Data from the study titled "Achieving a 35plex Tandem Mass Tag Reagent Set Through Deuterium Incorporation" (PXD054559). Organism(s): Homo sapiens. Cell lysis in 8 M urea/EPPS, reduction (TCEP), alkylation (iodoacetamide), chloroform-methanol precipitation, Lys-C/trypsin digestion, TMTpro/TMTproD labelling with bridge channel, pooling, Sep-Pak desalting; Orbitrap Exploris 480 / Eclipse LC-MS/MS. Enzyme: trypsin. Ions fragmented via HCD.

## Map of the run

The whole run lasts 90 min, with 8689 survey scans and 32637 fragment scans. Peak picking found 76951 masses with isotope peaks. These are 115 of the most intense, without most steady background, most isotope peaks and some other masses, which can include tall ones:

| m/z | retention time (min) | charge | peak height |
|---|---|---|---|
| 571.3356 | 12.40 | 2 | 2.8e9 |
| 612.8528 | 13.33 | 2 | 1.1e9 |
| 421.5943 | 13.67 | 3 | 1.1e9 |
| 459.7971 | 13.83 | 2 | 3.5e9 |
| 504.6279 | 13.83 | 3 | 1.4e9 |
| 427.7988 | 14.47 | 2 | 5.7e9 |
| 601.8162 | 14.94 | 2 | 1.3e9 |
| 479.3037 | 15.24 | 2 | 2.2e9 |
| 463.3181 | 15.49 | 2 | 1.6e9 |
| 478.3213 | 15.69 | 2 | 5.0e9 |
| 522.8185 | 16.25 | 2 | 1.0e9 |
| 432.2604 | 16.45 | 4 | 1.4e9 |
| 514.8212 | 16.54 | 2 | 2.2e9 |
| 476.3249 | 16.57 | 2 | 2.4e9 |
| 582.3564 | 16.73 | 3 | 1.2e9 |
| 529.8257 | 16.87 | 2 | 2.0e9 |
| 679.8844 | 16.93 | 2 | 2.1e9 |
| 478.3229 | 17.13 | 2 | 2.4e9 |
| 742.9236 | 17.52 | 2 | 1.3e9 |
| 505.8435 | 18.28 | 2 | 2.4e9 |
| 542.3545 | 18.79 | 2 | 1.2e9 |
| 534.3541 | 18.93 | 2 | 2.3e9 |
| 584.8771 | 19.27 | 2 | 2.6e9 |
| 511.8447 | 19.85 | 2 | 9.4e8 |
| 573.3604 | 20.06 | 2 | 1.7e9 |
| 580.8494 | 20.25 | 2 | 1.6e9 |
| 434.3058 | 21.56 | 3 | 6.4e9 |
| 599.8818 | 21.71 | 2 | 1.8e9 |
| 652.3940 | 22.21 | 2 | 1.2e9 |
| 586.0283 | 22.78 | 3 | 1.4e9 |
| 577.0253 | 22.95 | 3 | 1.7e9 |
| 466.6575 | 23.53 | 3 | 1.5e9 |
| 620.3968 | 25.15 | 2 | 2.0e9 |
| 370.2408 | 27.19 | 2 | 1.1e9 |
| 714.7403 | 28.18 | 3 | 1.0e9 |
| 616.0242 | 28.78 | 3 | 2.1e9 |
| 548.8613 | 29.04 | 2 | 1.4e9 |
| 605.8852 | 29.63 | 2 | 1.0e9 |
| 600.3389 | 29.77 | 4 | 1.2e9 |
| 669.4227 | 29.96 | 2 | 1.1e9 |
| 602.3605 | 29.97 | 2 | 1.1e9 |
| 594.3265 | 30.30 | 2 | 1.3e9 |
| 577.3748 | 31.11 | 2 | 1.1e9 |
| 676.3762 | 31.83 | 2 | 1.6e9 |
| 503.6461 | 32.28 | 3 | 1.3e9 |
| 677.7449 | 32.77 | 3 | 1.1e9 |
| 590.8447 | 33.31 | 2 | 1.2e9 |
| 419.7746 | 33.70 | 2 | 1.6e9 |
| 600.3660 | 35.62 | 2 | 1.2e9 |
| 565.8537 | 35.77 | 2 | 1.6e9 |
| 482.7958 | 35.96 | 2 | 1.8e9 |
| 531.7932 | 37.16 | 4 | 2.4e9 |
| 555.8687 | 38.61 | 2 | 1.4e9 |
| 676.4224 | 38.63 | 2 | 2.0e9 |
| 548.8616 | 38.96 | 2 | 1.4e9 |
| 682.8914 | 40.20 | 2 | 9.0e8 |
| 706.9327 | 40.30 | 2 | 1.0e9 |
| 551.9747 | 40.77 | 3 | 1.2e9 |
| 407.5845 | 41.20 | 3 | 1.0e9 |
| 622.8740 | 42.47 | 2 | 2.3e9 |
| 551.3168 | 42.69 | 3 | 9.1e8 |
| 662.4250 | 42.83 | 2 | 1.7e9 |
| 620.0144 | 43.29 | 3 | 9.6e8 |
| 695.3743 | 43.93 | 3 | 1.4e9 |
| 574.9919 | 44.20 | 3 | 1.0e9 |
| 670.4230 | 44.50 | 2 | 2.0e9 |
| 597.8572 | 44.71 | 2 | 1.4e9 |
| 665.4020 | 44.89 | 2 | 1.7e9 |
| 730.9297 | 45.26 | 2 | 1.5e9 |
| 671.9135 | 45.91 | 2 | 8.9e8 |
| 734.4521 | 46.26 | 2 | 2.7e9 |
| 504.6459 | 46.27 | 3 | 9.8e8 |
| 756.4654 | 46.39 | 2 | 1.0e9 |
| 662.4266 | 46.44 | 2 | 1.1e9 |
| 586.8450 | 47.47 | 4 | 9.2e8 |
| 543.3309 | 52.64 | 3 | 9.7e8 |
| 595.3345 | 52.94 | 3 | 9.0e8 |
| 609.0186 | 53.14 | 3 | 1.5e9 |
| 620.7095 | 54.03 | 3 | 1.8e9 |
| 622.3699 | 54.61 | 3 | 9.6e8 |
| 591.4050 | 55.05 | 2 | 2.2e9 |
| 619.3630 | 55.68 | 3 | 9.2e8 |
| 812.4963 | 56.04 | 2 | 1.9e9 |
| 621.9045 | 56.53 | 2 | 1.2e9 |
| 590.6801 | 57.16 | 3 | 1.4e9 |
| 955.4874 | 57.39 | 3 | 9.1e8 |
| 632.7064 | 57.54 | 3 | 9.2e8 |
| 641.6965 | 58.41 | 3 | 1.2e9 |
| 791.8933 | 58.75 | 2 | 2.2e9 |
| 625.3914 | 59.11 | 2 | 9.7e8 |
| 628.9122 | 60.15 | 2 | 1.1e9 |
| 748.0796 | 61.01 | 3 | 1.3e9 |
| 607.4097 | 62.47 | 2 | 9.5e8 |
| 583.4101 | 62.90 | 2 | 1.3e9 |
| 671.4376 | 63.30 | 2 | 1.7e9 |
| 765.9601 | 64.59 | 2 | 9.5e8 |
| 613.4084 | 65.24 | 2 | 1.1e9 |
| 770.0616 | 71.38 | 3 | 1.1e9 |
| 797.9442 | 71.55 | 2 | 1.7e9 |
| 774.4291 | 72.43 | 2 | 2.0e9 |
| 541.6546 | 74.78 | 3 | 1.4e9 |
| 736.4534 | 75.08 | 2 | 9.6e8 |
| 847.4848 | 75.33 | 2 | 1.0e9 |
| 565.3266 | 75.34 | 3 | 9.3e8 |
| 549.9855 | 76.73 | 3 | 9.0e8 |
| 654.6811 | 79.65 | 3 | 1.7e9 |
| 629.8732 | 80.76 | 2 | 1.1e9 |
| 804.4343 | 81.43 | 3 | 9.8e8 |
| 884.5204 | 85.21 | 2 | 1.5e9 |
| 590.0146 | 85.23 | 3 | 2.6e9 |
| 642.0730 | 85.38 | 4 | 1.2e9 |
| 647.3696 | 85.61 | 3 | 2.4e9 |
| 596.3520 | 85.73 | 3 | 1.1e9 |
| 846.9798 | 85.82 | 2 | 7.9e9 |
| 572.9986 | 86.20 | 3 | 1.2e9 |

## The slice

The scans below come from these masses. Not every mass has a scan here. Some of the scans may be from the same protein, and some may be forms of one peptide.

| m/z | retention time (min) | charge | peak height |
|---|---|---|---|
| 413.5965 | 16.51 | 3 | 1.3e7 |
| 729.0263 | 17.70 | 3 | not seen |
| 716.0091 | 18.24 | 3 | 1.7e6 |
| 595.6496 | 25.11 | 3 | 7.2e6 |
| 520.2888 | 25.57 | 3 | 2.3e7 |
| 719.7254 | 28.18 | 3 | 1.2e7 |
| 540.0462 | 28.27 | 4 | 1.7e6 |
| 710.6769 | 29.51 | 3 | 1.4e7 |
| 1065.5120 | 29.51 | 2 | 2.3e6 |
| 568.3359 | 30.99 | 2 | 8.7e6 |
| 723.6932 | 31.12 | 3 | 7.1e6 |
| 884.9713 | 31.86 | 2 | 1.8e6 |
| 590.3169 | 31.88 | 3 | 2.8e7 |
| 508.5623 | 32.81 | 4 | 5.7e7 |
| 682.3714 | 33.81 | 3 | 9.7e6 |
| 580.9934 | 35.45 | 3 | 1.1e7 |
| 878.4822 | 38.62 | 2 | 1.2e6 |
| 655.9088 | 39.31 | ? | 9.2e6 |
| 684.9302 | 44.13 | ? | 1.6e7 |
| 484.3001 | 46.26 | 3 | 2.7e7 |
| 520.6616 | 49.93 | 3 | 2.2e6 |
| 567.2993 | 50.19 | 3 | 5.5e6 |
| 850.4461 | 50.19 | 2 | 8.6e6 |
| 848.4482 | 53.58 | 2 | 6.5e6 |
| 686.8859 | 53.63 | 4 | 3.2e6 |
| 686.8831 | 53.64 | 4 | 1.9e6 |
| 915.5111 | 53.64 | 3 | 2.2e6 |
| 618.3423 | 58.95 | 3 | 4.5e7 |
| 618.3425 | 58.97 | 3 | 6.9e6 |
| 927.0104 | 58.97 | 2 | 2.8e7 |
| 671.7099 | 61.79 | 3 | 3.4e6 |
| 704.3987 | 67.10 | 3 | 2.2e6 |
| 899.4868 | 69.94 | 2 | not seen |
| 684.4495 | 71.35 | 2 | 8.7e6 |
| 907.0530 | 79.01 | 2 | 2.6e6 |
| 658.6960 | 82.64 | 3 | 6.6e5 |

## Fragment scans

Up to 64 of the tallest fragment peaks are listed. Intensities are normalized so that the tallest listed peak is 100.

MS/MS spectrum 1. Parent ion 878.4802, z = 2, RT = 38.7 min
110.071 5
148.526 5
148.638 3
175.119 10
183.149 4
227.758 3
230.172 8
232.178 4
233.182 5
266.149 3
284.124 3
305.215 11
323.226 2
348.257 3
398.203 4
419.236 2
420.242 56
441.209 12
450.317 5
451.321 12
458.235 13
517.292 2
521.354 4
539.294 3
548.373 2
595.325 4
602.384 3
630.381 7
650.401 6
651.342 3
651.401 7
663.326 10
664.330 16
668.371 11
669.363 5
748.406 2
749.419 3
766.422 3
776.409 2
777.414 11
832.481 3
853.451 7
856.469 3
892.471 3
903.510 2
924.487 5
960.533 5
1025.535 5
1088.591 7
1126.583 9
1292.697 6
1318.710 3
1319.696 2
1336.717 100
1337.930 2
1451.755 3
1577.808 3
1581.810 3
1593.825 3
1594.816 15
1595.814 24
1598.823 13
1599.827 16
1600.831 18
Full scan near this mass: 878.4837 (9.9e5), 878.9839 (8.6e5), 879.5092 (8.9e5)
Likeliest peptide: [TMTpro]-DPITTAGQPLPGER (0.99)
Source protein: Isoform 3 of Ligand-dependent corepressor (LCOR, Q96JN0-3)
Fragment matches: {"y1+": 175.119, "PGE internal": 284.124, "intact tag": 305.215, "b1+": 420.242, "y4-NH3+": 441.209, "y4+": 458.235, "b2+": 517.292, "a3+": 602.384, "b3+": 630.381, "y6-NH3+": 651.342, "y6+": 668.371, "y8+": 853.451, "b6+": 903.510, "y9+": 924.487, "b7+": 960.533, "y10+": 1025.535, "b8+": 1088.591, "y11+": 1126.583, "y13-H2O+": 1318.710, "y13-NH3+": 1319.696, "y13+": 1336.717}

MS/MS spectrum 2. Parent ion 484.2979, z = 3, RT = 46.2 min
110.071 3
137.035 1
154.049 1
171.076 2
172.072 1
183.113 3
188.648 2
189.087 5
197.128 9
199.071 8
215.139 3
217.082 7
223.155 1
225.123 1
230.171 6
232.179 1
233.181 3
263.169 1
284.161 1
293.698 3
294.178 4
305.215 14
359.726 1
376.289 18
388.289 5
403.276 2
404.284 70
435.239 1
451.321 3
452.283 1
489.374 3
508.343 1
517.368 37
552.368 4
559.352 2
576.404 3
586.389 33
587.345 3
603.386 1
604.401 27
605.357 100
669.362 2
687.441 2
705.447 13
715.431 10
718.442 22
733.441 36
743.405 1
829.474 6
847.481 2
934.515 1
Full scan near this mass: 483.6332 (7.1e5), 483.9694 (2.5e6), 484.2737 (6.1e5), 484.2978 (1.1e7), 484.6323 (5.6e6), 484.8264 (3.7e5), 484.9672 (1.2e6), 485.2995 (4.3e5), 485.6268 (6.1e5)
Likeliest peptide: none found

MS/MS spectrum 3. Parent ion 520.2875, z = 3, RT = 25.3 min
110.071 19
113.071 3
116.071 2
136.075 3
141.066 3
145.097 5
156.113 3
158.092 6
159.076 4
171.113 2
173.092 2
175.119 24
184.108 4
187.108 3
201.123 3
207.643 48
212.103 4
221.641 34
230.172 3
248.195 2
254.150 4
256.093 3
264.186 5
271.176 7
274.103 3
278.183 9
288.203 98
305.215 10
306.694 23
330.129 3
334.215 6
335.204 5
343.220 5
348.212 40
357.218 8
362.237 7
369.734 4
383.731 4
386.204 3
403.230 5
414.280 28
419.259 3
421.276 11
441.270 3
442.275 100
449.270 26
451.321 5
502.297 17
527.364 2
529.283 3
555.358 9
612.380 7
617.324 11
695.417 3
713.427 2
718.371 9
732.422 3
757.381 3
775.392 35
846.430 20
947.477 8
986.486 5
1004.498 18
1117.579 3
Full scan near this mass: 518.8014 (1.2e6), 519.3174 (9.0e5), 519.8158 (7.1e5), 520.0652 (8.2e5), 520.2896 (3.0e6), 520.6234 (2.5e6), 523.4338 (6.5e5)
Likeliest peptide: [TMTpro]-HLGTAGTDVDLR (0.99)
Source protein: FH1/FH2 domain-containing protein 1 (FHOD1, Q9Y613)
Fragment matches: {"Imm-H": 110.071, "GT-H2O internal": 141.066, "TA-CO internal": 145.097, "y1-NH3+": 158.092, "GT internal": 159.076, "LG internal": 171.113, "TA internal": 173.092, "y1+": 175.119, "b1++": 221.641, "GTD-H2O internal": 256.093, "y2-NH3+": 271.176, "GTD internal": 274.103, "b2++": 278.183, "y2+": 288.203, "intact tag": 305.215, "b3++": 306.694, "DVD internal": 330.129, "b4-H2O++": 348.212, "b4++": 357.218, "b5-H2O++": 383.731, "y3-NH3+": 386.204, "y3+": 403.230, "a1+": 414.280, "b1+": 442.275, "y4+": 502.297, "a2+": 527.364, "b8++": 529.283, "b2+": 555.358, "b3+": 612.380, "y5+": 617.324, "b4-H2O+": 695.417, "b4+": 713.427, "y6+": 718.371, "y7-H2O+": 757.381, "y7+": 775.392, "y8+": 846.430, "y9+": 947.477, "y10-H2O+": 986.486, "y10+": 1004.498, "y11+": 1117.579}

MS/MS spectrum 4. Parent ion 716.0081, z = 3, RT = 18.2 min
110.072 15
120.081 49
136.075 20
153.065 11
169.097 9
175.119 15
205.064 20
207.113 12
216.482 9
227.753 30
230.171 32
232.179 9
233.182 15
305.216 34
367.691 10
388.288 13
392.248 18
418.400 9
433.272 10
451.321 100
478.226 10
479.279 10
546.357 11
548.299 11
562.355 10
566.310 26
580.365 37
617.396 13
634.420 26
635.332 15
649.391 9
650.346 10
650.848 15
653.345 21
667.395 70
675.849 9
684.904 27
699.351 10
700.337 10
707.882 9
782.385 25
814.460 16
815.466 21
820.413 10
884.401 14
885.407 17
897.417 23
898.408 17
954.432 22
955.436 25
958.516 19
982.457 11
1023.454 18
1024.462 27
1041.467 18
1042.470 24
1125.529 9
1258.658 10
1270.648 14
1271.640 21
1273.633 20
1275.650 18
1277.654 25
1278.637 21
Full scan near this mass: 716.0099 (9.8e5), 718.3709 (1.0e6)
Likeliest peptide: [TMTpro]-SSSSEDGSM[Oxidation]GSFSEK[TMTpro] (0.99)
Source protein: ER membrane protein complex subunit 1 (EMC1, Q8N766)
Fragment matches: {"Imm-F": 120.081, "M[Oxidation]G internal": 205.064, "intact tag": 305.216, "b1+": 392.248, "y1+": 451.321, "b2+": 479.279, "b3-H2O+": 548.299, "y2-H2O+": 562.355, "b3+": 566.310, "y2+": 580.365, "b4-H2O+": 635.332, "y3-H2O+": 649.391, "b4+": 653.345, "y3+": 667.395, "b5+": 782.385, "y4+": 814.460, "b6+": 897.417, "b7+": 954.432, "b7+ isotope": 955.436, "y6+": 958.516, "b8-H2O+": 1023.454, "b8+": 1041.467}

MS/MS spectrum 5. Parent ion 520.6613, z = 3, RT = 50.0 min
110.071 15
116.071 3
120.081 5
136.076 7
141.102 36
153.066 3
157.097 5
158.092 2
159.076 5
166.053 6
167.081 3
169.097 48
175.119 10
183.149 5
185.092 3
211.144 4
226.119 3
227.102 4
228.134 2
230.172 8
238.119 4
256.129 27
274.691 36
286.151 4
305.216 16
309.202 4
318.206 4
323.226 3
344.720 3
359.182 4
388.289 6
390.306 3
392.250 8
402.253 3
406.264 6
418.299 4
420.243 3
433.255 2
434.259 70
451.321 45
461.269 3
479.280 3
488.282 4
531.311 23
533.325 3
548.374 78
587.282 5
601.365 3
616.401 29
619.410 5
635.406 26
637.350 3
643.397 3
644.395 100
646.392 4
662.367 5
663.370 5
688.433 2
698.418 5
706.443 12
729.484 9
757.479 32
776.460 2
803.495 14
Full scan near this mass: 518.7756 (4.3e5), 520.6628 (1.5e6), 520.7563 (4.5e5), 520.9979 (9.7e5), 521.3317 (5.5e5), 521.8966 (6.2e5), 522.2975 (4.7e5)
Likeliest peptide: [TMTpro]-EPLIPASPK[TMTpro] (0.99)
Source protein: FH1/FH2 domain-containing protein 1 (FHOD1, Q9Y613)
Fragment matches: {"PA-CO internal": 141.102, "SP-CO internal": 157.097, "AS internal": 159.076, "SP-H2O internal": 167.081, "PA internal": 169.097, "PL-CO internal": 183.149, "SP internal": 185.092, "PL internal": 211.144, "PAS-H2O internal": 238.119, "PAS internal": 256.129, "y2++": 274.691, "intact tag": 305.216, "y3-H2O++": 309.202, "y3++": 318.206, "y4-H2O++": 344.720, "y5++": 402.253, "a1+": 406.264, "b1+": 434.259, "y1+": 451.321, "b2+": 531.311, "y2+": 548.374, "a3+": 616.401, "y3+": 635.406, "b3+": 644.395, "y4-H2O+": 688.433, "y4+": 706.443, "a4+": 729.484, "b4+": 757.479, "y5+": 803.495}

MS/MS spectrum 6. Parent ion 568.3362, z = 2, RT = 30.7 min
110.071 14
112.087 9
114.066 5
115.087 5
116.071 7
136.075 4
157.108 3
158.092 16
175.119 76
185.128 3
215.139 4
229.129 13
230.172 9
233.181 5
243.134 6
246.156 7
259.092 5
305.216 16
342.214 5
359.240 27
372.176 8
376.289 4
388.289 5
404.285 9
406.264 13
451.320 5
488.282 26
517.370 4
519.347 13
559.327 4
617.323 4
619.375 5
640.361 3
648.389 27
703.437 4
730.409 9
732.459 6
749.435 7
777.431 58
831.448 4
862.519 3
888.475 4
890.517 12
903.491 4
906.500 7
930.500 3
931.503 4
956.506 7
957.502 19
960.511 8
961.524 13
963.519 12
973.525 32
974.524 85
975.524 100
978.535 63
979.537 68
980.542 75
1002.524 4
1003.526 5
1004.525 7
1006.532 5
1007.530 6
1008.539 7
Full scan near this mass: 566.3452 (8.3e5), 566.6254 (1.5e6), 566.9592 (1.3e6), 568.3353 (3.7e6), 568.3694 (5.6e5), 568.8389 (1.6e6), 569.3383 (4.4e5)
Likeliest peptide: [TMTpro]-TIEELAR (0.99)
Source protein: Terminal uridylyltransferase 7 (TUT7, Q5VYS8) (or a close relative)
Fragment matches: {"Imm-R-NH3": 112.087, "y1-H2O+": 157.108, "y1-NH3+": 158.092, "y1+": 175.119, "y2-NH3+": 229.129, "y2+": 246.156, "intact tag": 305.216, "y3-NH3+": 342.214, "y3+": 359.240, "IEE internal": 372.176, "b1+": 406.264, "y4+": 488.282, "b2+": 519.347, "parent-H2O++": 559.327, "y5+": 617.323, "b3+": 648.389, "y6+": 730.409, "a4+": 749.435, "b4+": 777.431, "a5+": 862.519, "b5+": 890.517}

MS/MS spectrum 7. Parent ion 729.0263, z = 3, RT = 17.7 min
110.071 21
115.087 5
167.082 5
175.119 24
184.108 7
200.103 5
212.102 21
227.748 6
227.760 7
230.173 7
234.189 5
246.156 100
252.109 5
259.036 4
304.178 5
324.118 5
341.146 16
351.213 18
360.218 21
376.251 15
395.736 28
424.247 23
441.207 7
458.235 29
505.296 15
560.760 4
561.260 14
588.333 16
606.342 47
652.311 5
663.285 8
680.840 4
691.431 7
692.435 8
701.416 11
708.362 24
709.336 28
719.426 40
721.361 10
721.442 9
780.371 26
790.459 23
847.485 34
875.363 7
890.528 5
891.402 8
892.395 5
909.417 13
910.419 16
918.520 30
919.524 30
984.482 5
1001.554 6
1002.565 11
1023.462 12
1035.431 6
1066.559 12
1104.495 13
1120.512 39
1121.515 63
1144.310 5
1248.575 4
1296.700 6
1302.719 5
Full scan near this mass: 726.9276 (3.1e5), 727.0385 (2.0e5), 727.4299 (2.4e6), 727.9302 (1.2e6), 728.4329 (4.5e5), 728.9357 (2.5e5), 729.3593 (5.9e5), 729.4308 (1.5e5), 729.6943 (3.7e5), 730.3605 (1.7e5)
Likeliest peptide: [TMTpro]-AETLAGAM[Oxidation]PNEAGGHPDAR (0.99)
Source protein: FH1/FH2 domain-containing protein 1 (FHOD1, Q9Y613)
Fragment matches: {"Imm-H": 110.071, "y1+": 175.119, "PN-CO internal": 184.108, "AGA internal": 200.103, "PN internal": 212.102, "y2+": 246.156, "GGH internal": 252.109, "PNE internal": 341.146, "b1+": 376.251, "y4-NH3+": 441.207, "y4+": 458.235, "b2+": 505.296, "y11++": 560.760, "b3-H2O+": 588.333, "b3+": 606.342, "y6+": 652.311, "a4+": 691.431, "b4-H2O+": 701.416, "y7+": 709.336, "b4+": 719.426, "y8+": 780.371, "b5+": 790.459, "b6+": 847.485, "a7+": 890.528, "y9-H2O+": 891.402, "y9-NH3+": 892.395, "y9+": 909.417, "b7+": 918.520, "b7+ isotope": 919.524, "b8-CH4SO+": 1001.554, "y10+": 1023.462, "y11+": 1120.512}

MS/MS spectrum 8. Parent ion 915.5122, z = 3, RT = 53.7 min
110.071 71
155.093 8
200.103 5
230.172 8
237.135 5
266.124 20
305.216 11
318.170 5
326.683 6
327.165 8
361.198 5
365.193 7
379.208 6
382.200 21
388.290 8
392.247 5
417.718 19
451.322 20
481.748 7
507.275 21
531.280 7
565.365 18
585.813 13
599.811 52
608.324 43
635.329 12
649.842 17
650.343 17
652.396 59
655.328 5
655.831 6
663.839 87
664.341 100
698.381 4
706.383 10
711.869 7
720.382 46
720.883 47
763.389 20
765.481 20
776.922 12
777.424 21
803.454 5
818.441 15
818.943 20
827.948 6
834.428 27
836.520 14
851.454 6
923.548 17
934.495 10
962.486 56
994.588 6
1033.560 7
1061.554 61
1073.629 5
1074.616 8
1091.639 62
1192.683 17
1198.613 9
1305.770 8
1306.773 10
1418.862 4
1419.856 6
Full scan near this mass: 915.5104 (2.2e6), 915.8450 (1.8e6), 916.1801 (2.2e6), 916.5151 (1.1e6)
Likeliest peptide: [TMTpro]-SDQQAQVHQLLTPASAISNK[TMTpro] (0.99)
Source protein: Trinucleotide repeat-containing gene 6A protein (TNRC6A, Q8NDV7)
Fragment matches: {"Imm-H": 110.071, "QA internal": 200.103, "VH internal": 237.135, "HQ internal": 266.124, "intact tag": 305.216, "PASA internal": 327.165, "QVH internal": 365.193, "HQL internal": 379.208, "b1+": 392.247, "y1+": 451.322, "b2+": 507.275, "y2+": 565.365, "b8++": 599.811, "b3+": 635.329, "y3+": 652.396, "b9-NH3++": 655.328, "b9-NH3++ isotope": 655.831, "b9++": 663.839, "b9++ isotope": 664.341, "b10-NH3++": 711.869, "b10++": 720.382, "b10++ isotope": 720.883, "b4+": 763.389, "y4+": 765.481, "b11++": 776.922, "b11++ isotope": 777.424, "b12-H2O++": 818.441, "b12-NH3++": 818.943, "b5+": 834.428, "y5+": 836.520, "y6+": 923.548, "a6+": 934.495, "b6+": 962.486, "y7+": 994.588, "a7+": 1033.560, "b7+": 1061.554, "y8-H2O+": 1073.629, "y8-NH3+": 1074.616, "y8+": 1091.639, "y9+": 1192.683, "b8+": 1198.613, "y10+": 1305.770, "y10+ isotope": 1306.773, "y11+": 1418.862, "y11+ isotope": 1419.856}

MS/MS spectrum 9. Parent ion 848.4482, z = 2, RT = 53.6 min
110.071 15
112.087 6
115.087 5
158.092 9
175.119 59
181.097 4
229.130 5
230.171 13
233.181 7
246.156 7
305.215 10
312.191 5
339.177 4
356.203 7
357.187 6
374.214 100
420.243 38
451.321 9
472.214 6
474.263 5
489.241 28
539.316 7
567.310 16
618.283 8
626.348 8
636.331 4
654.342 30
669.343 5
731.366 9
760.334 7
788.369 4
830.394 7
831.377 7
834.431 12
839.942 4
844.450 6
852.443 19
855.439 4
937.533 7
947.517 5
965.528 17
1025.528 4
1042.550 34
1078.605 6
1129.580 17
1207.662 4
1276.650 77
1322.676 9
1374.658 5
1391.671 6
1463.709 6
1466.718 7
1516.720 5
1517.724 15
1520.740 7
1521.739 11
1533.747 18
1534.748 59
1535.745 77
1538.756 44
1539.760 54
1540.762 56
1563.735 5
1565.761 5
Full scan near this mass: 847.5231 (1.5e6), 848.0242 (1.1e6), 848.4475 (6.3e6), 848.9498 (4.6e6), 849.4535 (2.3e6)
Likeliest peptide: [TMTpro]-DFSPTIIEDQAR (0.99)
Source protein: Terminal uridylyltransferase 7 (TUT7, Q5VYS8)
Fragment matches: {"Imm-R-NH3": 112.087, "y1-NH3+": 158.092, "y1+": 175.119, "y2-NH3+": 229.130, "y2+": 246.156, "intact tag": 305.215, "PTI internal": 312.191, "y3-H2O+": 356.203, "y3-NH3+": 357.187, "y3+": 374.214, "b1+": 420.243, "y4-NH3+": 472.214, "y4+": 489.241, "a2+": 539.316, "b2+": 567.310, "y5+": 618.283, "a3+": 626.348, "b3-H2O+": 636.331, "b3+": 654.342, "PTIIED internal": 669.343, "y6+": 731.366, "b5-H2O+": 834.431, "y7+": 844.450, "b5+": 852.443, "a6+": 937.533, "b6-H2O+": 947.517, "b6+": 965.528, "y9-NH3+": 1025.528, "y9+": 1042.550, "b7+": 1078.605, "y10+": 1129.580, "b8+": 1207.662, "y11+": 1276.650, "b9+": 1322.676}

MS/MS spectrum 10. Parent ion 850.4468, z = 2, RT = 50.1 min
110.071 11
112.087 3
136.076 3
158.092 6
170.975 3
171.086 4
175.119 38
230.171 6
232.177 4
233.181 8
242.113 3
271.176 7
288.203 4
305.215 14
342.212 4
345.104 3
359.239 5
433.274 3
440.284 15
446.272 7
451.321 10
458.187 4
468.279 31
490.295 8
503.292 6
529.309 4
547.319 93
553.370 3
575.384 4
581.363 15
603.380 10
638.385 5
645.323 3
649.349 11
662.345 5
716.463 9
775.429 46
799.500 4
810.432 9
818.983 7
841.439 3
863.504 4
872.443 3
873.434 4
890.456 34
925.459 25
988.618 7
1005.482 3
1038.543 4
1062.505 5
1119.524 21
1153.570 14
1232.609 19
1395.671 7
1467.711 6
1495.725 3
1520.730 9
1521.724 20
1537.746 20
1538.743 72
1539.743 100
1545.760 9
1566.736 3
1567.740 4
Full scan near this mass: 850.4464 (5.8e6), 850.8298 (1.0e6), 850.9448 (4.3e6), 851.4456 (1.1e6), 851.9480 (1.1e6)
Likeliest peptide: [TMTpro]-YLGGDDLDTSAIR (0.99)
Source protein: ATP-binding cassette sub-family C member 2 (ABCC2, Q92887)
Fragment matches: {"Imm-R-NH3": 112.087, "Imm-Y": 136.076, "y1-NH3+": 158.092, "y1+": 175.119, "y2-NH3+": 271.176, "y2+": 288.203, "intact tag": 305.215, "y3-NH3+": 342.212, "GGDD internal": 345.104, "y3+": 359.239, "a1+": 440.284, "y4+": 446.272, "b1+": 468.279, "y5-H2O+": 529.309, "y5+": 547.319, "a2+": 553.370, "b2+": 581.363, "b3+": 638.385, "y6-NH3+": 645.323, "y6+": 662.345, "y7+": 775.429, "b5+": 810.432, "parent-H2O++": 841.439, "y8-H2O+": 872.443, "y8-NH3+": 873.434, "y8+": 890.456, "b6+": 925.459, "y9+": 1005.482, "b7+": 1038.543, "y10+": 1062.505, "y11+": 1119.524, "b8+": 1153.570, "y12+": 1232.609}

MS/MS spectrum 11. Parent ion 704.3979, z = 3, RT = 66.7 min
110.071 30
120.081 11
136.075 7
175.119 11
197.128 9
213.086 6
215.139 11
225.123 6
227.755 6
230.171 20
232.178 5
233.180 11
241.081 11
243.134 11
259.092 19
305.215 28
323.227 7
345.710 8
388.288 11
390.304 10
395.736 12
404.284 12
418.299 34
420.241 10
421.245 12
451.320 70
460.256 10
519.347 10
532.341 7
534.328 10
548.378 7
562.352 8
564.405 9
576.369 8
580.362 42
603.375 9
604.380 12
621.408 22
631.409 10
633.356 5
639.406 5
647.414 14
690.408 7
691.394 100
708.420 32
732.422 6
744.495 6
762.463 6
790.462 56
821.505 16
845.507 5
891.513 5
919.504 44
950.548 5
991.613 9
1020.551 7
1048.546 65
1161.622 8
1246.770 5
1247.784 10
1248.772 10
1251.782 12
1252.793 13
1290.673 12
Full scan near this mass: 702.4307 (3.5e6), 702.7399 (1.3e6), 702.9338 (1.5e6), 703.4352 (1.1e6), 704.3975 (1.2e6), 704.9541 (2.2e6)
Likeliest peptide: [TMTpro]-LTGDVEELEIQEK[TMTpro] (0.99)
Source protein: Cleavage and polyadenylation specificity factor subunit 3 (CPSF3, Q9UKF6)
Fragment matches: {"EL-CO internal": 215.139, "EL-H2O internal": 225.123, "EE-H2O internal": 241.081, "EL internal": 243.134, "EE internal": 259.092, "intact tag": 305.215, "y3-H2O++": 345.710, "a1+": 390.304, "b1+": 418.299, "y1+": 451.320, "b2+": 519.347, "y2-H2O+": 562.352, "b3+": 576.369, "y2+": 580.362, "y3-H2O+": 690.408, "b4+": 691.394, "y3+": 708.420, "a5+": 762.463, "b5+": 790.462, "y4+": 821.505, "a6+": 891.513, "b6+": 919.504, "y5+": 950.548, "a7+": 1020.551, "b7+": 1048.546, "b8+": 1161.622, "b9+": 1290.673}

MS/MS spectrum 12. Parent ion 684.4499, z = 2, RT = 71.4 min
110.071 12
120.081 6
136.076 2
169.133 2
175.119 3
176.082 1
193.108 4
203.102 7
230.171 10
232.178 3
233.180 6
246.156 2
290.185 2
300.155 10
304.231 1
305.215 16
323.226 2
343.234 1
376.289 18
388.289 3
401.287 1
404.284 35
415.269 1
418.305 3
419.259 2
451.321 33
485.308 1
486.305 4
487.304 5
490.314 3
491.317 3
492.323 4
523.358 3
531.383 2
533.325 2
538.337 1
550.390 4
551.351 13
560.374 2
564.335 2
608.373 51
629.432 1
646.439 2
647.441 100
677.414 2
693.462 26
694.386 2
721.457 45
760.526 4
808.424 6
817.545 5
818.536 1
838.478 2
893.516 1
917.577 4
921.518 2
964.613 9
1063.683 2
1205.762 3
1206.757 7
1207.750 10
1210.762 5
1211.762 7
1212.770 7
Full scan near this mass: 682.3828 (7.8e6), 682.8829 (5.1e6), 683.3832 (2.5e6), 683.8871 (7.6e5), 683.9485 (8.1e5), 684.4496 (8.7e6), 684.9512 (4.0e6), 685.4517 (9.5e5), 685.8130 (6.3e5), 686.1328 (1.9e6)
Likeliest peptide: [TMTpro]-VFGIPVK[TMTpro] (0.99)
Source protein: Terminal uridylyltransferase 7 (TUT7, Q5VYS8)
Fragment matches: {"Imm-F": 120.081, "intact tag": 305.215, "a1+": 376.289, "b1+": 404.284, "y1+": 451.321, "a2+": 523.358, "y2+": 550.390, "b2+": 551.351, "b3+": 608.373, "y3-H2O+": 629.432, "y3+": 647.441, "a4+": 693.462, "b4+": 721.457, "y4+": 760.526, "y5+": 817.545, "b6+": 917.577, "y6+": 964.613}

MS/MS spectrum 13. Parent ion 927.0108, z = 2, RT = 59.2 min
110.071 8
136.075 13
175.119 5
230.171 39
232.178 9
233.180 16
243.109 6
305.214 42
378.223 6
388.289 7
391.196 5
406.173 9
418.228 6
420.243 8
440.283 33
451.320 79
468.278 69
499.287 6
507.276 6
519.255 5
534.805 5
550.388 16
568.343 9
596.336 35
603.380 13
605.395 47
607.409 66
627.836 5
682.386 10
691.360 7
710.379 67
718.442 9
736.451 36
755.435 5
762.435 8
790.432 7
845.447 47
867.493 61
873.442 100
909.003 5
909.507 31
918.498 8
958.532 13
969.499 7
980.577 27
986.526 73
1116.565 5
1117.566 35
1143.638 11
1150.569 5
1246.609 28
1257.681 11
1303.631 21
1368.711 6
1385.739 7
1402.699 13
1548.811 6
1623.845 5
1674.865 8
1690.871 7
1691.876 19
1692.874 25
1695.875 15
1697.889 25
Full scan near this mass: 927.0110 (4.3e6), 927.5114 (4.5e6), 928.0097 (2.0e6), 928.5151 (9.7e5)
Likeliest peptide: [TMTpro]-YQNYIMEGVK[TMTpro] (0.99)
Source protein: E3 ubiquitin-protein ligase RNF114 (RNF114, Q9Y508)
Fragment matches: {"Imm-Y": 136.075, "QN internal": 243.109, "intact tag": 305.214, "NYI internal": 391.196, "QNY internal": 406.173, "a1+": 440.283, "y1+": 451.320, "b1+": 468.278, "QNYI internal": 519.255, "y2+": 550.388, "a2+": 568.343, "b2+": 596.336, "y3+": 607.409, "a3+": 682.386, "b3+": 710.379, "y4-H2O+": 718.442, "y4+": 736.451, "a4+": 845.447, "y5+": 867.493, "b4+": 873.442, "parent-NH3++": 918.498, "a5+": 958.532, "b5-NH3+": 969.499, "y6+": 980.577, "b5+": 986.526, "b6+": 1117.566, "y7+": 1143.638, "b7+": 1246.609, "y8+": 1257.681, "b8+": 1303.631, "y9-NH3+": 1368.711, "y9+": 1385.739, "b9+": 1402.699}

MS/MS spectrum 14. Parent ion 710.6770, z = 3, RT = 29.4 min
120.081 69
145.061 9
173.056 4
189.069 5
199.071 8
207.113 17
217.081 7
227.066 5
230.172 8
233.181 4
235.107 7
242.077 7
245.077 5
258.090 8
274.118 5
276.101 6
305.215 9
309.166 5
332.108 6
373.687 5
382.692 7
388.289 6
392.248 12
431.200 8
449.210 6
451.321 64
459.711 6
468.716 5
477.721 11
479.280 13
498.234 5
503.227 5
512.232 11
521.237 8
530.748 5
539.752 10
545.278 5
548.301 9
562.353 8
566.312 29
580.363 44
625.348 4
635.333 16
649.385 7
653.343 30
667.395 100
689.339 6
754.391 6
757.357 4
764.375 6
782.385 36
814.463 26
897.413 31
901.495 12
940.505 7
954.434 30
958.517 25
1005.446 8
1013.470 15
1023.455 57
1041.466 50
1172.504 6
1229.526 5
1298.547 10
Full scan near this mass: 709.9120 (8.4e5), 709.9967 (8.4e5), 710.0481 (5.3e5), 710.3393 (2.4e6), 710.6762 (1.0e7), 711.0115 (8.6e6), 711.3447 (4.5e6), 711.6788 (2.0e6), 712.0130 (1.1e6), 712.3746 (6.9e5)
Compared with scan 4, the neutral mass is about 15.99 Da lighter. The peaks in common include that scan's b6+, b7+, b8+, y1+, y2+, y3+, y4+ and y6+.
Likeliest peptide: [TMTpro]-SSSSEDGSMGSFSEK[TMTpro] (0.99)
Source protein: ER membrane protein complex subunit 1 (EMC1, Q8N766)
Fragment matches: {"Imm-F": 120.081, "GS internal": 145.061, "DG internal": 173.056, "MG internal": 189.069, "SE-H2O internal": 199.071, "SF-CO internal": 207.113, "SE internal": 217.081, "ED-H2O internal": 227.066, "SF internal": 235.107, "ED internal": 245.077, "GSM-H2O internal": 258.090, "GSM internal": 276.101, "intact tag": 305.215, "SED internal": 332.108, "b1+": 392.248, "y1+": 451.321, "b2+": 479.280, "y7++": 545.278, "b3-H2O+": 548.301, "y2-H2O+": 562.353, "b3+": 566.312, "y2+": 580.363, "a4+": 625.348, "b4-H2O+": 635.333, "y3-H2O+": 649.385, "b4+": 653.343, "y3+": 667.395, "a5+": 754.391, "b5-H2O+": 764.375, "b5+": 782.385, "y4+": 814.463, "b6+": 897.413, "y5+": 901.495, "y6-H2O+": 940.505, "b7+": 954.434, "y6+": 958.517, "a8+": 1013.470, "b8-H2O+": 1023.455, "b8+": 1041.466, "b9+": 1172.504, "b10+": 1229.526, "b11-H2O+": 1298.547}

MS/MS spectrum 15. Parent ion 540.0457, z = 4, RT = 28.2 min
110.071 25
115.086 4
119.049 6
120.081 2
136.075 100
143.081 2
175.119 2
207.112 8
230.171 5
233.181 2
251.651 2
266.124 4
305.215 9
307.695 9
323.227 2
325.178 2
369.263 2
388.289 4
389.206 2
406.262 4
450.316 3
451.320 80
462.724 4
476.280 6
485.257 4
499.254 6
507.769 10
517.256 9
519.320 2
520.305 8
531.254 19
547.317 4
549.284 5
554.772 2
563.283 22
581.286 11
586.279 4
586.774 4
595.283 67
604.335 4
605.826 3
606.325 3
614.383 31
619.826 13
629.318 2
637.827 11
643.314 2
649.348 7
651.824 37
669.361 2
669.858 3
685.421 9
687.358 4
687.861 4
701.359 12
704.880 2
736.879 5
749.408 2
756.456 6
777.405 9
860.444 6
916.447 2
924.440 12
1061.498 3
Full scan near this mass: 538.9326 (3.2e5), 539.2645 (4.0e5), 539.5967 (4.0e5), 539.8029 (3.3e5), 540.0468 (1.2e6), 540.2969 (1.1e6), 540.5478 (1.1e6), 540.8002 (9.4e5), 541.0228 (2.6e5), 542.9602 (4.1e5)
Likeliest peptide: [TMTpro]-TNEQM[Oxidation]HQLVAAYK[TMTpro] (0.99)
Source protein: Annexin A6 (ANXA6, P08133)
Fragment matches: {"Imm-H": 110.071, "AA-CO internal": 115.086, "Imm-Y": 136.075, "AA internal": 143.081, "HQ internal": 266.124, "intact tag": 305.215, "y2++": 307.695, "b1+": 406.262, "y1+": 451.320, "b2+": 520.305, "b6++": 531.254, "b7-H2O++": 586.279, "b7-NH3++": 586.774, "b7++": 595.283, "y2+": 614.383, "b8-NH3++": 643.314, "b3+": 649.348, "b8++": 651.824, "y3+": 685.421, "b9++": 701.359, "b10++": 736.879, "a4+": 749.408, "y4+": 756.456, "b4+": 777.405, "b5-CH4SO+": 860.444, "b5+": 924.440, "b6+": 1061.498}

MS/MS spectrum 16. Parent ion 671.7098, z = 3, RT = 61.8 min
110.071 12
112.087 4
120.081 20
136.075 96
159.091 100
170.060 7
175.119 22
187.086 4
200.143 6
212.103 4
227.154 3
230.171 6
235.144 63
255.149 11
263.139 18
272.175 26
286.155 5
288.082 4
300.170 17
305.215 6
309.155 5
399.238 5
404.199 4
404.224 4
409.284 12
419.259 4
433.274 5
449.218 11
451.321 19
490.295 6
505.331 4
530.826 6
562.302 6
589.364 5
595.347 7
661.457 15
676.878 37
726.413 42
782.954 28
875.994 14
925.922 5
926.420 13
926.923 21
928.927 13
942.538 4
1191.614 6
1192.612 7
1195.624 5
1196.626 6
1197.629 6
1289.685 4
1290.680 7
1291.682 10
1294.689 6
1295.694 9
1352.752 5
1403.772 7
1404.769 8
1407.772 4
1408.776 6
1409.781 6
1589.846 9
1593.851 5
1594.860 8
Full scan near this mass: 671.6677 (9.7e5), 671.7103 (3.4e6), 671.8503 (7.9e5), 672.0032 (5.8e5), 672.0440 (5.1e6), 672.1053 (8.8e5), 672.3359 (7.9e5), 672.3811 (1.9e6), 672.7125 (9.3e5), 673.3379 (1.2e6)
Likeliest peptide: YVWLVYEQDRPLK[TMTpro] (0.99)
Source protein: Phosphatidylethanolamine-binding protein 1 (PEBP1, P30086)
Fragment matches: {"Imm-R-NH3": 112.087, "Imm-Y": 136.075, "Imm-W": 159.091, "a2+": 235.144, "b2+": 263.139, "WL-CO internal": 272.175, "VW internal": 286.155, "WL internal": 300.170, "intact tag": 305.215, "VWL internal": 399.238, "y4++": 409.284, "b3+": 449.218, "y1+": 451.321, "y6++": 530.826, "b4+": 562.302, "y7++": 595.347, "y3+": 661.457, "y8++": 676.878, "y9++": 726.413, "y10++": 782.954, "y11++": 875.994, "y8+": 1352.752}

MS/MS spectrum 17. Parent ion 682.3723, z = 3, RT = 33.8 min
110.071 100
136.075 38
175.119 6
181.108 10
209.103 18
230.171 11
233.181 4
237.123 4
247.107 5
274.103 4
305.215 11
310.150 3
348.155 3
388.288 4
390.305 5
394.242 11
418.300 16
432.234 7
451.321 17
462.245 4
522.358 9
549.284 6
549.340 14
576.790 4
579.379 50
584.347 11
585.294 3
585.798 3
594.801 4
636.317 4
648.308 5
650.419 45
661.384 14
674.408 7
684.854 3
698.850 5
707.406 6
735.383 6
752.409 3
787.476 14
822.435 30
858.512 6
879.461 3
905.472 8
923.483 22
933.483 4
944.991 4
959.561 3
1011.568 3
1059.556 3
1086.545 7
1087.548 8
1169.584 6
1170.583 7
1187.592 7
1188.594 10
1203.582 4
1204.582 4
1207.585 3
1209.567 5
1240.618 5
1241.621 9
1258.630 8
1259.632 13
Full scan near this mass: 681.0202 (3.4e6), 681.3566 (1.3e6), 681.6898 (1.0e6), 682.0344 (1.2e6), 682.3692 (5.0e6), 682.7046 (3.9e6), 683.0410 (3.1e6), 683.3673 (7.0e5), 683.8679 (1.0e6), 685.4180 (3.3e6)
Likeliest peptide: [TMTpro]-LMTGDTYTAHAGAK[TMTpro] (0.99)
Source protein: Tyrosine-protein kinase ABL2 (ABL2, P42684) (or a close relative)
Fragment matches: {"Imm-H": 110.071, "Imm-Y": 136.075, "AH-CO internal": 181.108, "AH internal": 209.103, "TGD internal": 274.103, "intact tag": 305.215, "TAH internal": 310.150, "a1+": 390.305, "y5++": 394.242, "b1+": 418.300, "y1+": 451.321, "y2+": 522.358, "b2+": 549.340, "y3+": 579.379, "y4+": 650.419, "b4+": 707.406, "y5+": 787.476, "b5+": 822.435, "y6+": 858.512, "b6-H2O+": 905.472, "b6+": 923.483, "y7+": 959.561, "b7+": 1086.545, "b7+ isotope": 1087.548, "b8-H2O+": 1169.584, "b8-H2O+ isotope": 1170.583, "b8+": 1187.592, "b8+ isotope": 1188.594, "b9-H2O+": 1240.618, "b9+": 1258.630}

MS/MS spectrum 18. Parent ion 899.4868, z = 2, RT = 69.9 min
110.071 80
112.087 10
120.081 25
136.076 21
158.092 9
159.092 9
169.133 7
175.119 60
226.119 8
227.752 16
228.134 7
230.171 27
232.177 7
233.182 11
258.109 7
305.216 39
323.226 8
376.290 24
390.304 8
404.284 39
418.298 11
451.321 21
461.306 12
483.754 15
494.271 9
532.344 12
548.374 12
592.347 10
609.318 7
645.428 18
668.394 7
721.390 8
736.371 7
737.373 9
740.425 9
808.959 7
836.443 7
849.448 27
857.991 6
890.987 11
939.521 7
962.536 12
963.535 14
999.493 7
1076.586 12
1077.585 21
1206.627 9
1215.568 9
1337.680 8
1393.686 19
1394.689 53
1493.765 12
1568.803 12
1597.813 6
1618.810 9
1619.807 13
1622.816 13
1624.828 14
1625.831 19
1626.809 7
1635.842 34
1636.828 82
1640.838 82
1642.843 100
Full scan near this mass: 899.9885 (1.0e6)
Likeliest peptide: [TMTpro]-VGMEQLVQNATFR selected as M+1 (0.99)
Source protein: FH1/FH2 domain-containing protein 1 (FHOD1, Q9Y613)
Fragment matches: {"Imm-R-NH3": 112.087, "Imm-F": 120.081, "y1-NH3+": 158.092, "y1+": 175.119, "intact tag": 305.216, "a1+": 376.290, "b1+": 404.284, "b2+": 461.306, "y4+": 494.271, "b3+": 592.347, "b4+": 721.390, "y6+": 736.371, "y6+ isotope": 737.373, "b5+": 849.448, "b6+": 962.536, "b6+ isotope": 963.535, "y9+": 1076.586, "y9+ isotope": 1077.585, "y12+": 1393.686, "y12+ isotope": 1394.689}

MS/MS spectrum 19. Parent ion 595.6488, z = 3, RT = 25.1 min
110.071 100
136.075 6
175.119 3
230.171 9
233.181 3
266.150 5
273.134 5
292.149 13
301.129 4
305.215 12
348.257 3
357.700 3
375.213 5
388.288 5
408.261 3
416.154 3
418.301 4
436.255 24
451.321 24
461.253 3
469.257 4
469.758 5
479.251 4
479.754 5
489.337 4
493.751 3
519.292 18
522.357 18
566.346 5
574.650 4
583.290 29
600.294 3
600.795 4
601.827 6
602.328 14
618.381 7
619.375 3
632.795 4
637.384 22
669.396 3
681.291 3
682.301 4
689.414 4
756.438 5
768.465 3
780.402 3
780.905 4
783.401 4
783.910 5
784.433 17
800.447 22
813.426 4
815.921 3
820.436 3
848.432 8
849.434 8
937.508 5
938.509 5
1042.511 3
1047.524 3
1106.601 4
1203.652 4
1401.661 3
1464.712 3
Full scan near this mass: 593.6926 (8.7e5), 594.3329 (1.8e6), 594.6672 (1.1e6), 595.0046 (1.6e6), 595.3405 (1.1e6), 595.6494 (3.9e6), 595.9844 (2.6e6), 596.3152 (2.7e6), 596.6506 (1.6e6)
Likeliest peptide: [TMTpro]-MM[Oxidation]PPAHYDAK[TMTpro] (0.98)
Source protein: Annexin A6 (ANXA6, P08133)
Fragment matches: {"Imm-H": 110.071, "Imm-Y": 136.075, "PPA internal": 266.150, "HY-CO internal": 273.134, "HY internal": 301.129, "intact tag": 305.215, "a1+": 408.261, "HYD internal": 416.154, "b1+": 436.255, "y1+": 451.321, "y5++": 469.257, "b2-CH4SO+": 519.292, "y2+": 522.357, "b2+": 583.290, "y8++": 601.827, "y3-H2O+": 619.375, "y3+": 637.384, "b5-CH4SO+": 784.433, "y4+": 800.447, "a5+": 820.436, "b5+": 848.432, "b5+ isotope": 849.434, "y5+": 937.508, "y5+ isotope": 938.509}

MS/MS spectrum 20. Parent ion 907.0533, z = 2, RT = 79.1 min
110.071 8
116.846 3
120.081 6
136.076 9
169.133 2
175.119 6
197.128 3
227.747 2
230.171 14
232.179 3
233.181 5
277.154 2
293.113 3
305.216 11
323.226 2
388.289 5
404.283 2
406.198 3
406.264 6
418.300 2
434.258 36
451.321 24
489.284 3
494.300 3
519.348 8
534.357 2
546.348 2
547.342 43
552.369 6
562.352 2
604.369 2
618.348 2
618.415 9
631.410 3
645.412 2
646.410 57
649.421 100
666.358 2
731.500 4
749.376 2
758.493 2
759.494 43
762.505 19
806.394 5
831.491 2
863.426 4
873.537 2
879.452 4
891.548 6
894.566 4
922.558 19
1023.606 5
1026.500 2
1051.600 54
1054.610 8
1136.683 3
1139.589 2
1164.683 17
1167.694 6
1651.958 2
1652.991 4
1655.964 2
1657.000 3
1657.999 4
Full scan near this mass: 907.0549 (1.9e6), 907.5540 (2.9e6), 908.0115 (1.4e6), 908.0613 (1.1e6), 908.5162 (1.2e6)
Likeliest peptide: [TMTpro]-ELVLYEIPTK[TMTpro] (0.99)
Source protein: Valine--tRNA ligase, mitochondrial (VARS2, Q5ST30)
Fragment matches: {"Imm-Y": 136.076, "LY internal": 277.154, "YE internal": 293.113, "intact tag": 305.216, "LYE internal": 406.198, "a1+": 406.264, "b1+": 434.258, "y1+": 451.321, "a2+": 519.348, "y2-H2O+": 534.357, "b2+": 547.342, "y2+": 552.369, "a3+": 618.415, "y3-H2O+": 631.410, "b3+": 646.410, "y3+": 649.421, "a4+": 731.500, "b4+": 759.494, "y4+": 762.505, "y5-H2O+": 873.537, "y5+": 891.548, "a5+": 894.566, "b5+": 922.558, "a6+": 1023.606, "b6+": 1051.600, "y6+": 1054.610, "a7+": 1136.683, "b7+": 1164.683, "y7+": 1167.694}

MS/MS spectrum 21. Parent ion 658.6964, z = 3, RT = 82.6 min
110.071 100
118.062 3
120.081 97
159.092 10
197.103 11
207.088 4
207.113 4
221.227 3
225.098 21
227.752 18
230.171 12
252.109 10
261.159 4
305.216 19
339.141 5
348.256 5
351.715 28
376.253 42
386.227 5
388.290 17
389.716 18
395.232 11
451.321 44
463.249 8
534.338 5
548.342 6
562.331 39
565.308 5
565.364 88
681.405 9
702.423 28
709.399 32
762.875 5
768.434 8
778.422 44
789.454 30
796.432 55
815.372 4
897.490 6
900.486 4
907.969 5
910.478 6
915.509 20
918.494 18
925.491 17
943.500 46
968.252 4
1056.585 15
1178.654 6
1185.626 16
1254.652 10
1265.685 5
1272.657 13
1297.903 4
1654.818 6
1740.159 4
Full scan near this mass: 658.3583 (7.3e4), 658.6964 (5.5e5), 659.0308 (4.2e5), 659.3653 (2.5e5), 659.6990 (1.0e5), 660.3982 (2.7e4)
Likeliest peptide: [TMTpro]-AWFSFLESHNK[TMTpro] (0.99)
Source protein: Astrocytic phosphoprotein PEA-15 (PEA15, Q15121)
Fragment matches: {"Imm-H": 110.071, "Imm-F": 120.081, "Imm-W": 159.092, "SH-CO internal": 197.103, "SH-H2O internal": 207.088, "SH internal": 225.098, "HN internal": 252.109, "FL internal": 261.159, "intact tag": 305.216, "SHN internal": 339.141, "a1+": 348.256, "y3++": 351.715, "b1+": 376.253, "y4-H2O++": 386.227, "y4++": 395.232, "y1+": 451.321, "a2+": 534.338, "y2-NH3+": 548.342, "b2+": 562.331, "y2+": 565.364, "a3+": 681.405, "y3+": 702.423, "b3+": 709.399, "a4+": 768.434, "b4-H2O+": 778.422, "y4+": 789.454, "b4+": 796.432, "y5-H2O+": 900.486, "a5+": 915.509, "y5+": 918.494, "b5-H2O+": 925.491, "b5+": 943.500, "b6+": 1056.585, "y7+": 1178.654, "b7+": 1185.626, "b8-H2O+": 1254.652, "y8+": 1265.685, "b8+": 1272.657}

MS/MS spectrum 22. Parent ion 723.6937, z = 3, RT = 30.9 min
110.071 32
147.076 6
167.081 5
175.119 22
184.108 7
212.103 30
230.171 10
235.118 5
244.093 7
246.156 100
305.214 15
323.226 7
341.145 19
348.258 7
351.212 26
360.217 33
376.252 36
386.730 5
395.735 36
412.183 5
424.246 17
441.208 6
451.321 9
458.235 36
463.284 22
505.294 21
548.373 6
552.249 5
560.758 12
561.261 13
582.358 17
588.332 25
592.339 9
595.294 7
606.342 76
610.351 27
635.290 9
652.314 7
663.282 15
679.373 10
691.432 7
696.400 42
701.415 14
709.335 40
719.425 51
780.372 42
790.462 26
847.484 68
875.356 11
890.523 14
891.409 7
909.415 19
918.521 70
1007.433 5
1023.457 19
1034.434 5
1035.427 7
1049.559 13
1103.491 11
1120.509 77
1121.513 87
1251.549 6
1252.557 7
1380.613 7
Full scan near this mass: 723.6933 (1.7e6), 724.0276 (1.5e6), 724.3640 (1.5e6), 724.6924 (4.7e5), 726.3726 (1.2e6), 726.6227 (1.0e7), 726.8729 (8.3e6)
Against scan 7, the neutral mass is about 16.00 Da lighter. The peaks in common include scan 7's y4+, y6+, y7+, y8+, y9+, y10+, y11+ and y11++.
Likeliest peptide: [TMTpro]-AETLAGAMPNEAGGHPDAR (0.99)
Source protein: FH1/FH2 domain-containing protein 1 (FHOD1, Q9Y613)
Fragment matches: {"Imm-H": 110.071, "y1+": 175.119, "PN-CO internal": 184.108, "PN internal": 212.103, "HP internal": 235.118, "NE internal": 244.093, "y2+": 246.156, "intact tag": 305.214, "PNE internal": 341.145, "a1+": 348.258, "b1+": 376.252, "PNEA internal": 412.183, "y4-NH3+": 441.208, "y4+": 458.235, "b2+": 505.294, "y11-NH3++": 552.249, "y11++": 560.758, "y11++ isotope": 561.261, "b3-H2O+": 588.332, "y5+": 595.294, "b3+": 606.342, "y6-NH3+": 635.290, "y6+": 652.314, "a4+": 691.432, "b4-H2O+": 701.415, "y7+": 709.335, "b4+": 719.425, "y8+": 780.372, "b5+": 790.462, "b6+": 847.484, "a7+": 890.523, "y9-H2O+": 891.409, "y9+": 909.415, "b7+": 918.521, "y10+": 1023.457, "b8+": 1049.559, "y11-NH3+": 1103.491, "y11+": 1120.509, "y11+ isotope": 1121.513, "y12+": 1251.549, "y12+ isotope": 1252.557}

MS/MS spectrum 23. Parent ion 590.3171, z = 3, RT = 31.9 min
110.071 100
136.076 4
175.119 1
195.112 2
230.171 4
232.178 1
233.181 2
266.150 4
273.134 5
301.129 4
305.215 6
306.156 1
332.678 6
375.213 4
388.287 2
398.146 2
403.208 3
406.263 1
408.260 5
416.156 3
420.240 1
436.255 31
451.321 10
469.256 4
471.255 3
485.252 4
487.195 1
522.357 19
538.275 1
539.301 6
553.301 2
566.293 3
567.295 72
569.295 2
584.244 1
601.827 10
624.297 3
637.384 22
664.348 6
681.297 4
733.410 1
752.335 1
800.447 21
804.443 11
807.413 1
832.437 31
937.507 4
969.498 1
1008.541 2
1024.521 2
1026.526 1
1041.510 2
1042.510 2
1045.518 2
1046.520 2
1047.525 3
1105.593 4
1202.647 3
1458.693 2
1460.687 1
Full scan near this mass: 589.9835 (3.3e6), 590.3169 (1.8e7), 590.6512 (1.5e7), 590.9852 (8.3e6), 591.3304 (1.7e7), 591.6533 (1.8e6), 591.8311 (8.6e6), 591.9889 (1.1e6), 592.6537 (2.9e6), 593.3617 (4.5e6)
Against scan 19, this peptide measures about 16.00 Da lighter. Shared peaks include that scan's b1+, y1+, y2+, y3+, y4+, y5+, y5++ and y8++. Shifted by that mass: that scan's b2+ to 567.295, b5+ to 832.437.
Likeliest peptide: [TMTpro]-MMPPAHYDAK[TMTpro] (0.99)
Source protein: Annexin A6 (ANXA6, P08133)
Fragment matches: {"Imm-H": 110.071, "Imm-Y": 136.076, "PP internal": 195.112, "PPA internal": 266.150, "HY-CO internal": 273.134, "HY internal": 301.129, "intact tag": 305.215, "PAH internal": 306.156, "PPAH internal": 403.208, "a1+": 408.260, "HYD internal": 416.156, "b1+": 436.255, "y1+": 451.321, "y5++": 469.256, "b6++": 485.252, "AHYD internal": 487.195, "y2+": 522.357, "a2+": 539.301, "y7++": 553.301, "b2+": 567.295, "PAHYD internal": 584.244, "y8++": 601.827, "b8++": 624.297, "y3+": 637.384, "b3+": 664.348, "PPAHYD internal": 681.297, "y4+": 800.447, "a5+": 804.443, "b5+": 832.437, "y5+": 937.507, "b6+": 969.498, "y6+": 1008.541, "y7+": 1105.593, "y8+": 1202.647}

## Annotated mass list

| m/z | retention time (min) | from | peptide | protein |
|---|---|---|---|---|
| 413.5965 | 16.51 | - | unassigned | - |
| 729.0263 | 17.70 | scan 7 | [TMTpro]-AETLAGAM[Oxidation]PNEAGGHPDAR | FHOD1 |
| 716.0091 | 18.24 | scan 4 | [TMTpro]-SSSSEDGSM[Oxidation]GSFSEK[TMTpro] | EMC1 |
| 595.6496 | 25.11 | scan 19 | [TMTpro]-MM[Oxidation]PPAHYDAK[TMTpro] | ANXA6 |
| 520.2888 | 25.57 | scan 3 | [TMTpro]-HLGTAGTDVDLR | FHOD1 |
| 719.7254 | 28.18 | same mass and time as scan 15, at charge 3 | [TMTpro]-TNEQM[Oxidation]HQLVAAYK[TMTpro] | ANXA6 |
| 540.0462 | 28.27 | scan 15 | [TMTpro]-TNEQM[Oxidation]HQLVAAYK[TMTpro] | ANXA6 |
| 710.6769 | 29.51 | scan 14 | [TMTpro]-SSSSEDGSMGSFSEK[TMTpro] | EMC1 |
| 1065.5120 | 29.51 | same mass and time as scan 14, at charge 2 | [TMTpro]-SSSSEDGSMGSFSEK[TMTpro] | EMC1 |
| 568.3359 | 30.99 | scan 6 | [TMTpro]-TIEELAR | TUT7 (or a close relative) |
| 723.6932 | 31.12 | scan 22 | [TMTpro]-AETLAGAMPNEAGGHPDAR | FHOD1 |
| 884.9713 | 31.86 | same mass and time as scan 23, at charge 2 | [TMTpro]-MMPPAHYDAK[TMTpro] | ANXA6 |
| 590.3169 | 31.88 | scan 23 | [TMTpro]-MMPPAHYDAK[TMTpro] | ANXA6 |
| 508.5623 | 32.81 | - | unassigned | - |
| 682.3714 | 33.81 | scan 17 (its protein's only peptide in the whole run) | [TMTpro]-LMTGDTYTAHAGAK[TMTpro] | ABL2 (or a close relative) (rests on one peptide) |
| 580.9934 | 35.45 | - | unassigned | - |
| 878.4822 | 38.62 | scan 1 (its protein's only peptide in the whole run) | [TMTpro]-DPITTAGQPLPGER | LCOR (rests on one peptide) |
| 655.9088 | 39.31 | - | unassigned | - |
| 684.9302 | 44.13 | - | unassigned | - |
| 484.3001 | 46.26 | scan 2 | unassigned | - |
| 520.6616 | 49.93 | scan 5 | [TMTpro]-EPLIPASPK[TMTpro] | FHOD1 |
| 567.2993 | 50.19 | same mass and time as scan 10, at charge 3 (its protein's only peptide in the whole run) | [TMTpro]-YLGGDDLDTSAIR | ABCC2 (rests on one peptide) |
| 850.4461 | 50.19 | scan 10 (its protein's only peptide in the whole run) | [TMTpro]-YLGGDDLDTSAIR | ABCC2 (rests on one peptide) |
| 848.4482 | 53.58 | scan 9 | [TMTpro]-DFSPTIIEDQAR | TUT7 |
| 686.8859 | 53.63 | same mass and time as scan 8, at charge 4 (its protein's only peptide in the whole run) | [TMTpro]-SDQQAQVHQLLTPASAISNK[TMTpro] | TNRC6A (rests on one peptide) |
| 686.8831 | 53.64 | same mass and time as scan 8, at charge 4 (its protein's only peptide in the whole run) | [TMTpro]-SDQQAQVHQLLTPASAISNK[TMTpro] | TNRC6A (rests on one peptide) |
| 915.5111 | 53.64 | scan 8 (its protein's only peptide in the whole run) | [TMTpro]-SDQQAQVHQLLTPASAISNK[TMTpro] | TNRC6A (rests on one peptide) |
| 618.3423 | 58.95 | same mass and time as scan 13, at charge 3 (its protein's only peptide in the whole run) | [TMTpro]-YQNYIMEGVK[TMTpro] | RNF114 (rests on one peptide) |
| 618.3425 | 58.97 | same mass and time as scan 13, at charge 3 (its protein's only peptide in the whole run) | [TMTpro]-YQNYIMEGVK[TMTpro] | RNF114 (rests on one peptide) |
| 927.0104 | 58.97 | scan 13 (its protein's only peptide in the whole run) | [TMTpro]-YQNYIMEGVK[TMTpro] | RNF114 (rests on one peptide) |
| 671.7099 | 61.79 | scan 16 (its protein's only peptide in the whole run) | YVWLVYEQDRPLK[TMTpro] | PEBP1 (rests on one peptide) |
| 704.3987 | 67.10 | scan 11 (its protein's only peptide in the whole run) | [TMTpro]-LTGDVEELEIQEK[TMTpro] | CPSF3 (rests on one peptide) |
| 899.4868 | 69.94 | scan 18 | [TMTpro]-VGMEQLVQNATFR selected as M+1 | FHOD1 |
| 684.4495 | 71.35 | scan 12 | [TMTpro]-VFGIPVK[TMTpro] | TUT7 |
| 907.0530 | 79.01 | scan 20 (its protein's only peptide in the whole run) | [TMTpro]-ELVLYEIPTK[TMTpro] | VARS2 (rests on one peptide) |
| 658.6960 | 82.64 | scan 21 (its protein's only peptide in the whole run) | [TMTpro]-AWFSFLESHNK[TMTpro] | PEA15 (rests on one peptide) |

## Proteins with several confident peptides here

- Scans 3, 5, 7, 18 and 22: 4 peptides of FH1/FH2 domain-containing protein 1 (FHOD1, Q9Y613). These scans cover residues 313-324, 463-481, 517-525 and 806-818 of its 1164 residues.
- Scans 6, 9 and 12: 3 peptides of Terminal uridylyltransferase 7 (TUT7, Q5VYS8). These scans cover residues 1011-1022, 1079-1085 and 1310-1316 of its 1495 residues. 1 of the peptides could also come from a close relative.
- Scans 15, 19 and 23: 2 peptides of Annexin A6 (ANXA6, P08133). These scans cover residues 123-135 and 433-442 of its 673 residues.